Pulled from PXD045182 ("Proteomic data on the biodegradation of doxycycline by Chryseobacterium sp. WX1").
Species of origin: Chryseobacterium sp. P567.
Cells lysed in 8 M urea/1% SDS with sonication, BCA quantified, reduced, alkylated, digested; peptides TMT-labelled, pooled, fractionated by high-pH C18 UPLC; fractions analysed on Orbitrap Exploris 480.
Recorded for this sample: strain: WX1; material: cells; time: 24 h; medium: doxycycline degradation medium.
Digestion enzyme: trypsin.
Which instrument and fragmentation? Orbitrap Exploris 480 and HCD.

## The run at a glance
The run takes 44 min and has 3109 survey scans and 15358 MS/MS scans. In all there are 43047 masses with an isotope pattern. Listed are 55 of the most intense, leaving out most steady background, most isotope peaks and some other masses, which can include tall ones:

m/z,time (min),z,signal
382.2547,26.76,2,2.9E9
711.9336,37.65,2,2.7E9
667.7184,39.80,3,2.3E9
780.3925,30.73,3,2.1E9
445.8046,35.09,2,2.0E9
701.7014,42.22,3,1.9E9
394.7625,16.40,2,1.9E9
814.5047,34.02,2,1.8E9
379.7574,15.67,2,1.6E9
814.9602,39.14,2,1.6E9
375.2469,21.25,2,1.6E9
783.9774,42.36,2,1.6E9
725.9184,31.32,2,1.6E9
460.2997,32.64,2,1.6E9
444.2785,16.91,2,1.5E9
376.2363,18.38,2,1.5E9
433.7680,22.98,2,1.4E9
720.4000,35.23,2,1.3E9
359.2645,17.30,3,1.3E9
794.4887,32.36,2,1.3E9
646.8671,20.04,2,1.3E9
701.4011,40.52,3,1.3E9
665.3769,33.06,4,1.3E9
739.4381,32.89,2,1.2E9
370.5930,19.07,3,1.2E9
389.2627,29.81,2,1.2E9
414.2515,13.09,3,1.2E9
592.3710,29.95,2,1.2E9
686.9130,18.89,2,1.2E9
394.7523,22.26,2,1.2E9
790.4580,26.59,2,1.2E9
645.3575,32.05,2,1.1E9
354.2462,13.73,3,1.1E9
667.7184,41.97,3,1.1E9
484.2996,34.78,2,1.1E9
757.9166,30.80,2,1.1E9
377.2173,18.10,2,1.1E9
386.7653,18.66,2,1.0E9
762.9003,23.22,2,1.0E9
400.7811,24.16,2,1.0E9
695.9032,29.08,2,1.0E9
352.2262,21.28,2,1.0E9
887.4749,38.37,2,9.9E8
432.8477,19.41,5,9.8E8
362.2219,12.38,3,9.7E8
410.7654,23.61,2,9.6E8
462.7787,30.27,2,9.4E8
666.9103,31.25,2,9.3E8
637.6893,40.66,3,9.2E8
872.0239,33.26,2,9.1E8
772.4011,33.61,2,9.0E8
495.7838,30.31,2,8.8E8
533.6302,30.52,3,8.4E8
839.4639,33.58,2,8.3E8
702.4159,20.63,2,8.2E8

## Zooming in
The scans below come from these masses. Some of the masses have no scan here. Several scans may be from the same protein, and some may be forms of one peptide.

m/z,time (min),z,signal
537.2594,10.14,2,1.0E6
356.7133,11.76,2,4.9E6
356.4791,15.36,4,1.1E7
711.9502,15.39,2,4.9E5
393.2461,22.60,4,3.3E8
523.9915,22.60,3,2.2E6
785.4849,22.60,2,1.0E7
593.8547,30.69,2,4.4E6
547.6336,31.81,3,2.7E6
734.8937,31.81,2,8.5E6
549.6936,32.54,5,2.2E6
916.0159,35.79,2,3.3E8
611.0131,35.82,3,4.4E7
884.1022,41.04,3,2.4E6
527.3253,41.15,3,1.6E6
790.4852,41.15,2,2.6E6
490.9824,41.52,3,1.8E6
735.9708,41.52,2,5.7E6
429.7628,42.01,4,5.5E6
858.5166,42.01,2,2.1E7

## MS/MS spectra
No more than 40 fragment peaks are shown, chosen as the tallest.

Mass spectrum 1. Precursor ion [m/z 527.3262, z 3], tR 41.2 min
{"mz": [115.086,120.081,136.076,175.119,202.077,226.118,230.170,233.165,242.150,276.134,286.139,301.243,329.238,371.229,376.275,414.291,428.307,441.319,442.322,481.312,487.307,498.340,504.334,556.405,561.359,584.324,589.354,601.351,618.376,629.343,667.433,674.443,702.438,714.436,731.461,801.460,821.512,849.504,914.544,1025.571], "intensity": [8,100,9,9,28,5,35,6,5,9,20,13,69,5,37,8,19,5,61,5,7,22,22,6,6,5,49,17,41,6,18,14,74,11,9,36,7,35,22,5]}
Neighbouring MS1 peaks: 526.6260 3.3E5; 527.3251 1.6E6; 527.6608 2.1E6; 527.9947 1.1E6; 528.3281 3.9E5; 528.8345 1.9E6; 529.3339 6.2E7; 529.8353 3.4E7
Suggested sequence: [+229.1629]-VPYLFLNQK[+229.1629]
Chance of being right: 99%
Protein: Patatin (EU348_21350, A0A411DT57, Chryseobacterium indologenes)
Peak labels:
imm. F 120.081
imm. Y 136.076
whole tag 230.170
a1 301.243
b1 329.238
y1 376.275
y2-NH3 487.307
y2 504.334
a3 561.359
b3 589.354
y3-NH3 601.351
y3 618.376
a4 674.443
b4 702.438
y4-NH3 714.436
y4 731.461
a5 821.512
b5 849.504

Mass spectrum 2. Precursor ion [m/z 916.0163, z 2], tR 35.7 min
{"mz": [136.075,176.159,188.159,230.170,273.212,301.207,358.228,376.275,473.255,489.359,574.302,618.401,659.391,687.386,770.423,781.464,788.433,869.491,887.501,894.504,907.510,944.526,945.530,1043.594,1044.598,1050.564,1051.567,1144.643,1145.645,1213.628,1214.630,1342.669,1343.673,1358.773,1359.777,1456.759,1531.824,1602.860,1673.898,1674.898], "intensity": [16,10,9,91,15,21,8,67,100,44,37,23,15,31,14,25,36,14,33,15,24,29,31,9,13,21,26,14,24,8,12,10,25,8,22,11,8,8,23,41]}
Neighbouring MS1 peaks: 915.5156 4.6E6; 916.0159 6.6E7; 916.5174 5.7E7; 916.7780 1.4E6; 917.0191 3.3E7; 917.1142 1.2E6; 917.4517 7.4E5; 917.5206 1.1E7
Suggested sequence: [+229.1629]-AGDTITVYYEIK[+229.1629]
Chance of being right: 99%
Protein: Large ribosomal subunit protein bL19 (rplS, A0A1Z3VXZ7, Chryseobacterium indologenes)
Peak labels:
imm. Y 136.075
whole tag 230.170
a1 273.212
b1 301.207
b2 358.228
y1 376.275
b3 473.255
y2 489.359
b4 574.302
y3 618.401
a5 659.391
b5 687.386
b6-H2O 770.423
y4 781.464
b6 788.433
b7-H2O 869.491
b7 887.501
y5 944.526
y5 isotope 945.530
y6 1043.594
b8 1050.564
b8 isotope 1051.567
y7 1144.643
b9 1213.628
b10 1342.669
y9 1358.773

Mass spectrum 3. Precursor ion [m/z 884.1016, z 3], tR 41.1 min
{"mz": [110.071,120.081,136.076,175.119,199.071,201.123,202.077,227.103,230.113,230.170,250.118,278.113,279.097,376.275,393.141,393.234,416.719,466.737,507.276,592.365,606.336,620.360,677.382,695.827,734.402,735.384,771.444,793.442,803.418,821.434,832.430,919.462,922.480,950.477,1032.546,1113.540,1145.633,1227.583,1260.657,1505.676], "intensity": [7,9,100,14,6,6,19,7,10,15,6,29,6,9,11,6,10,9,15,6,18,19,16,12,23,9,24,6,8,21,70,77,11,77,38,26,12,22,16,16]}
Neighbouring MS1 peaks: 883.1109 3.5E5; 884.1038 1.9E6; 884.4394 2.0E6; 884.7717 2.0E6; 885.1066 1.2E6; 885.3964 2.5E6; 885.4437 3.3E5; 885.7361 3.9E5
Suggested sequence: [+229.1629]-YNLGGSEYNYDLLSPEFNGLR
Chance of being right: 99%
Protein: Patatin (EU348_21350, A0A411DT57, Chryseobacterium indologenes)
Peak labels:
imm. F 120.081
imm. Y 136.076
y1 175.119
internal LS 201.123
internal PE 227.103
whole tag 230.170
internal YN-CO 250.118
internal YN 278.113
internal YD 279.097
internal NYD 393.141
b1 393.234
y7²⁺ 416.719
b2 507.276
a3 592.365
y5 606.336
b3 620.360
b4 677.382
b5 734.402
y6 735.384
a6 793.442
b6-H2O 803.418
b6 821.434
y7 832.430
y8 919.462
a7 922.480
b7 950.477
y9 1032.546
b8 1113.540
y10 1145.633
b9 1227.583
y11 1260.657
b11 1505.676

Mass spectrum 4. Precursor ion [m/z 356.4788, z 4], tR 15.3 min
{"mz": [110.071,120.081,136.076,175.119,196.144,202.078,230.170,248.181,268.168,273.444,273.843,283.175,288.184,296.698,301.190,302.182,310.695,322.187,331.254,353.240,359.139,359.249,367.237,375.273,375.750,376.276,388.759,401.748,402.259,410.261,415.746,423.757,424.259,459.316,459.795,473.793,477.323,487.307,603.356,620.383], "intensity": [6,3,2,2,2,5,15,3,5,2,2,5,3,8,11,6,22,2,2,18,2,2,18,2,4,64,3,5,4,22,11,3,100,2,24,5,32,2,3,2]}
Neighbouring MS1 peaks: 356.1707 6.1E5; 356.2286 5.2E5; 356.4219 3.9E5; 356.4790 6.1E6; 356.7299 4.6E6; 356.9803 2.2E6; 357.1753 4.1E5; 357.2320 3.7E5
Suggested sequence: [+229.1629]-RPHLNVTK[+229.1629]
Chance of being right: 98%
Protein: L-lysine-epsilon aminotransferase (EU348_22120, A0A411DTT3, Chryseobacterium indologenes)
Peak labels:
imm. H 110.071
whole tag 230.170
b5³⁺ 283.175
b3-NH3²⁺ 302.182
b3²⁺ 310.695
y1-NH3 359.249
b4²⁺ 367.237
y1 376.276
y5²⁺ 402.259
b5-NH3²⁺ 415.746
b5²⁺ 424.259
y2-H2O 459.316
b6²⁺ 473.793
y2 477.323
b3-NH3 603.356
b3 620.383

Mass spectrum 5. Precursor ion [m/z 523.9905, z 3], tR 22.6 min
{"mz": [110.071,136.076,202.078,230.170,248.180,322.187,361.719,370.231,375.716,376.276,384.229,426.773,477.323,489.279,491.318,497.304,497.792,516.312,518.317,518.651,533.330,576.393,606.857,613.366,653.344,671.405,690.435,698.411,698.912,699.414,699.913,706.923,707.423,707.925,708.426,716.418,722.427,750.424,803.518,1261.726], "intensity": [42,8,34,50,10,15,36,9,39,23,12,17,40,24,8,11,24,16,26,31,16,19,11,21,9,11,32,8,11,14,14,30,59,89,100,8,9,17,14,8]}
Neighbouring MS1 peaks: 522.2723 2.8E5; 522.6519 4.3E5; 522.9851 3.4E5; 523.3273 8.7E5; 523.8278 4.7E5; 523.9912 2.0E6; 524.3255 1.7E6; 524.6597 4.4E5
Compared with scan 4, this peptide measures about 147.06 Da heavier. Recurring here: that scan's y1 and y2. Moved by the same mass, divided by the ion's charge: scan 4's b3²⁺ to 384.229 (b4²⁺ here), b5²⁺ to 497.792 (b6²⁺ here).
Suggested sequence: [+229.1629]-FRPHLNVTK[+229.1629]
Chance of being right: 99%
Protein: L-lysine-epsilon aminotransferase (EU348_22120, A0A411DTT3, Chryseobacterium indologenes)
Peak labels:
imm. H 110.071
whole tag 230.170
b4-NH3²⁺ 375.716
y1 376.276
b4²⁺ 384.229
y2 477.323
b6-NH3²⁺ 489.279
b6²⁺ 497.792
b2-NH3 516.312
prec-NH3³⁺ 518.317
prec-NH3³⁺ isotope 518.651
y3 576.393
b3-NH3 613.366
y4 690.435
b4-NH3 750.424
y5 803.518

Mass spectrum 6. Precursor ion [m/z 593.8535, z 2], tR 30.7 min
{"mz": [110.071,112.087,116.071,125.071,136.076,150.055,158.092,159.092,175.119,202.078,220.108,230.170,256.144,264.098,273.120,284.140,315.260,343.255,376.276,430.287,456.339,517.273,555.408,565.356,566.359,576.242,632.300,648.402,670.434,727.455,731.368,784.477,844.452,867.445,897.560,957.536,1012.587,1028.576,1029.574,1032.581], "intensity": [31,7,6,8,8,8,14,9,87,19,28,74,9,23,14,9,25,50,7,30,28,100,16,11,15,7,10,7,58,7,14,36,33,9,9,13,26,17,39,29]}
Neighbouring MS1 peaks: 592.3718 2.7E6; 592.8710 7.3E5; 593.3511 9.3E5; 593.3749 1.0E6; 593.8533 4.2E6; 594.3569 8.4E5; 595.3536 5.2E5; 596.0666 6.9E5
Suggested sequence: [+229.1629]-LLVDGGLDR
Chance of being right: 99%
Protein: Patatin (EU348_21350, A0A411DT57, Chryseobacterium indologenes)
Peak labels:
imm. R-NH3 112.087
y1-NH3 158.092
y1 175.119
whole tag 230.170
y2-NH3 273.120
a1 315.260
b1 343.255
b2 456.339
y5 517.273
b3 555.408
y6 632.300
b4 670.434
b5 727.455
y7 731.368
b6 784.477
y8 844.452
b7 897.560
b8 1012.587

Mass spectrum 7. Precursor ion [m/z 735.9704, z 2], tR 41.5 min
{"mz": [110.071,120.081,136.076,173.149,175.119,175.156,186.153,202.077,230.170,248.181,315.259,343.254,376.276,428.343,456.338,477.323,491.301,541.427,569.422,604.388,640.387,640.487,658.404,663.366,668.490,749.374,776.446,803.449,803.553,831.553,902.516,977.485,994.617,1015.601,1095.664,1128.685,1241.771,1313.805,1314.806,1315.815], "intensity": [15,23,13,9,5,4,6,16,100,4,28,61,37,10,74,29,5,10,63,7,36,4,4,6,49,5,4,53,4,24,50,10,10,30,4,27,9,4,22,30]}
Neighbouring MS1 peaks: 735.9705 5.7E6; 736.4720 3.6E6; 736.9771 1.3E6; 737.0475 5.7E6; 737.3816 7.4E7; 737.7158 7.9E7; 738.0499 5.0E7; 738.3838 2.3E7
Suggested sequence: [+229.1629]-LLIVYYTK[+229.1629]
Chance of being right: 99%
Protein: N-acetyltransferase (EG352_06060, A0AAD0YUG1, Chryseobacterium indologenes)
Peak labels:
imm. Y 136.076
whole tag 230.170
a1 315.259
b1 343.254
y1 376.276
a2 428.343
b2 456.338
y2 477.323
a3 541.427
b3 569.422
y3 640.387
b4 668.490
y4 803.449
a5 803.553
b5 831.553
y5 902.516
b6 994.617
y6 1015.601
b7 1095.664
y7 1128.685

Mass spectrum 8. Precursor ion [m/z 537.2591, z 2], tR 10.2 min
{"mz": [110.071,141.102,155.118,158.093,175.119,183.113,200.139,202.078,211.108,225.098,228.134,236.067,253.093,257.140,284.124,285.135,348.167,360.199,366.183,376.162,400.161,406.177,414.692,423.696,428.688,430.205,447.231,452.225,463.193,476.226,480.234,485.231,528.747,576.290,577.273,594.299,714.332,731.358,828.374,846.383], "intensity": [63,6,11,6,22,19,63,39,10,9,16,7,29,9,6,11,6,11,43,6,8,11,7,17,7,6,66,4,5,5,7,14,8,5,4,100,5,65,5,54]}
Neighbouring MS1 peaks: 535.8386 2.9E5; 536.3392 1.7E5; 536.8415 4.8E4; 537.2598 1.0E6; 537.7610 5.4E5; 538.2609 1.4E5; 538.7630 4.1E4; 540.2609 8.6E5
Suggested sequence: NLDHFSGQR
Chance of being right: 99%
Protein: 5'(3')-deoxyribonucleotidase (EU348_06505, A0A411DKH8, Chryseobacterium indologenes)
Peak labels:
imm. H 110.071
y1-NH3 158.093
y1 175.119
a2 200.139
b2-NH3 211.108
internal DH-CO 225.098
b2 228.134
internal DH 253.093
internal HF-CO 257.140
internal HF 285.135
y3 360.199
y6²⁺ 366.183
internal DHF 400.161
y7-H2O²⁺ 414.692
y7²⁺ 423.696
y4-NH3 430.205
y4 447.231
b4-NH3 463.193
y8²⁺ 480.234
prec-NH3²⁺ 528.747
y5-H2O 576.290
y5-NH3 577.273
y5 594.299
y6 731.358
y7-H2O 828.374
y7 846.383

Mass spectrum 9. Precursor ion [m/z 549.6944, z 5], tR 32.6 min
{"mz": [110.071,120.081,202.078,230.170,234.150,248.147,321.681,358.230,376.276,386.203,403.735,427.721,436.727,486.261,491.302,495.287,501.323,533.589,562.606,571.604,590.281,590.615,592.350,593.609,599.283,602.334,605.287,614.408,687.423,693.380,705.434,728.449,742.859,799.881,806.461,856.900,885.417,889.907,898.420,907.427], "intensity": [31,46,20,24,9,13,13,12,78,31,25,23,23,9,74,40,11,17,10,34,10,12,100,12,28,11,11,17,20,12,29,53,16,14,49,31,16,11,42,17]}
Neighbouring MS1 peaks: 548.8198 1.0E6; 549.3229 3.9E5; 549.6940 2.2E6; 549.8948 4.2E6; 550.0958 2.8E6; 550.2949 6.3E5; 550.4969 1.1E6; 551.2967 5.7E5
Suggested sequence: [+229.1629]-QHFETVFNHNDNTLILTDK[+229.1629]
Chance of being right: 70%
Other possibilities: [+229.1629]-QHFETVFNHDNNTLILTDK[+229.1629] (prob. 20%)
The evidence is split between these peptides.
Peak labels, assuming the first:
imm. H 110.071
imm. F 120.081
whole tag 230.170
b2²⁺ 248.147
b3²⁺ 321.681
b1 358.230
y1 376.276
b4²⁺ 386.203
b5-H2O²⁺ 427.721
b5²⁺ 436.727
b6²⁺ 486.261
y2 491.302
b2 495.287
b11³⁺ 533.589
b12³⁺ 571.604
y3 592.350
b13³⁺ 605.287
y4-H2O 687.423
y4 705.434
b11²⁺ 799.881
b12²⁺ 856.900
b13-H2O²⁺ 898.420
b13²⁺ 907.427

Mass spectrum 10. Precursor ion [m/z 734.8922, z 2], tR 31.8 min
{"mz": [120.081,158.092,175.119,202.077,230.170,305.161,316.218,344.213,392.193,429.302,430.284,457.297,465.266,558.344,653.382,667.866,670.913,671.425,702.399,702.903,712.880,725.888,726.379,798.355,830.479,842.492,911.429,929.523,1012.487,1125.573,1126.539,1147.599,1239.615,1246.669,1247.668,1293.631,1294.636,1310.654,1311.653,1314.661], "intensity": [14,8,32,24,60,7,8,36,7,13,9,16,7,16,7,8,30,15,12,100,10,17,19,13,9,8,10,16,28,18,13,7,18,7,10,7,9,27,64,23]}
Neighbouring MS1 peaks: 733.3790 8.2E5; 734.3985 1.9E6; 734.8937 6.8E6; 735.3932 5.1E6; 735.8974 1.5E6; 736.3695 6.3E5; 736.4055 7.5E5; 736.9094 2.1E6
Suggested sequence: [+229.1629]-LSLGTEFSTER
Chance of being right: 65%
Protein: Patatin (EU348_21350, A0A411DT57, Chryseobacterium indologenes), if the peptide is right
Peak labels:
imm. F 120.081
y1-NH3 158.092
y1 175.119
whole tag 230.170
b2 430.284
prec-H2O²⁺ 725.888
prec-NH3²⁺ 726.379
b6 830.479
y10 1126.539
b9-H2O 1147.599

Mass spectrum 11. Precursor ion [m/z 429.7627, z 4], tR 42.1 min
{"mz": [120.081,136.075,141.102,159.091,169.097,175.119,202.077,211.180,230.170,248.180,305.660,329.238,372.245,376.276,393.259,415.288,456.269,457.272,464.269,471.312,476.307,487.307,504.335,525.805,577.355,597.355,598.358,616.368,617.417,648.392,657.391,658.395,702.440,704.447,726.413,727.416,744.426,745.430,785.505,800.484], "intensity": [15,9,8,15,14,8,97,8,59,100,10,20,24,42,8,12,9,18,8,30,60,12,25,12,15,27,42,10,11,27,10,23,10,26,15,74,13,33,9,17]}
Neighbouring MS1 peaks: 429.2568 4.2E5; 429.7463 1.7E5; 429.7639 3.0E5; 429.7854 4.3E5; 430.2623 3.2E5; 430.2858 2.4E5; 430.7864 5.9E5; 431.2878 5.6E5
Suggested sequence: [+229.1629]-VFPINMPALQK[+229.1629]
Chance of being right: 99%
Protein: Large ribosomal subunit protein bL19 (rplS, A0A1Z3VXZ7, Chryseobacterium indologenes)
Peak labels:
imm. F 120.081
whole tag 230.170
b1 329.238
y1 376.276
y5²⁺ 393.259
b2 476.307
y2-NH3 487.307
y2 504.335
y3 617.417
y5 785.505
b5 800.484

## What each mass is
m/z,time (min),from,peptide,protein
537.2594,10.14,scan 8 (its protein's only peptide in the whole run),NLDHFSGQR,5'(3')-deoxyribonucleotidase (A0A411DKH8) (rests on one peptide)
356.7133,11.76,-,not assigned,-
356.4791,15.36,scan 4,[+229.1629]-RPHLNVTK[+229.1629],L-lysine-epsilon aminotransferase (A0A411DTT3)
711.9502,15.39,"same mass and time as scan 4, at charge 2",[+229.1629]-RPHLNVTK[+229.1629],L-lysine-epsilon aminotransferase (A0A411DTT3)
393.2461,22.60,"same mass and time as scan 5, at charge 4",[+229.1629]-FRPHLNVTK[+229.1629],L-lysine-epsilon aminotransferase (A0A411DTT3)
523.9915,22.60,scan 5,[+229.1629]-FRPHLNVTK[+229.1629],L-lysine-epsilon aminotransferase (A0A411DTT3)
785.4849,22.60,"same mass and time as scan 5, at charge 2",[+229.1629]-FRPHLNVTK[+229.1629],L-lysine-epsilon aminotransferase (A0A411DTT3)
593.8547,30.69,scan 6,[+229.1629]-LLVDGGLDR,Patatin (A0A411DT57)
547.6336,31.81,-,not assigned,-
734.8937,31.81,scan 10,[+229.1629]-LSLGTEFSTER (uncertain),"Patatin (A0A411DT57), if the peptide is right"
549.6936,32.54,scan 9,[+229.1629]-QHFETVFNHNDNTLILTDK[+229.1629] (uncertain),-
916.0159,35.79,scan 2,[+229.1629]-AGDTITVYYEIK[+229.1629],rplS
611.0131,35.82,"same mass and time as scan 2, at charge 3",[+229.1629]-AGDTITVYYEIK[+229.1629],rplS
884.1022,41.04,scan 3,[+229.1629]-YNLGGSEYNYDLLSPEFNGLR,Patatin (A0A411DT57)
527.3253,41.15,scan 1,[+229.1629]-VPYLFLNQK[+229.1629],Patatin (A0A411DT57)
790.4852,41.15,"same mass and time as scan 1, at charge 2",[+229.1629]-VPYLFLNQK[+229.1629],Patatin (A0A411DT57)
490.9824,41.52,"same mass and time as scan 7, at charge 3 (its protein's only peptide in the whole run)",[+229.1629]-LLIVYYTK[+229.1629],N-acetyltransferase (A0AAD0YUG1) (rests on one peptide)
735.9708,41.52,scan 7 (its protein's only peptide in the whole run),[+229.1629]-LLIVYYTK[+229.1629],N-acetyltransferase (A0AAD0YUG1) (rests on one peptide)
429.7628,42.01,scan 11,[+229.1629]-VFPINMPALQK[+229.1629],rplS
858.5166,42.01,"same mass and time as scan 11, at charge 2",[+229.1629]-VFPINMPALQK[+229.1629],rplS

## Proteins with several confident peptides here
- Scans 1, 3 and 6: 3 peptides of Patatin (EU348_21350, A0A411DT57, Chryseobacterium indologenes). These scans cover residues 214-222 and 671-700 of its 787 residues. Scan 10 may belong here too.
- Scans 2 and 11: 2 peptides of Large ribosomal subunit protein bL19 (rplS, A0A1Z3VXZ7, Chryseobacterium indologenes). These scans cover residues 22-33 and 73-83 of its 118 residues.
- Scans 4 and 5: 2 peptides of L-lysine-epsilon aminotransferase (EU348_22120, A0A411DTT3, Chryseobacterium indologenes). These scans cover residues 416-424 of its 441 residues.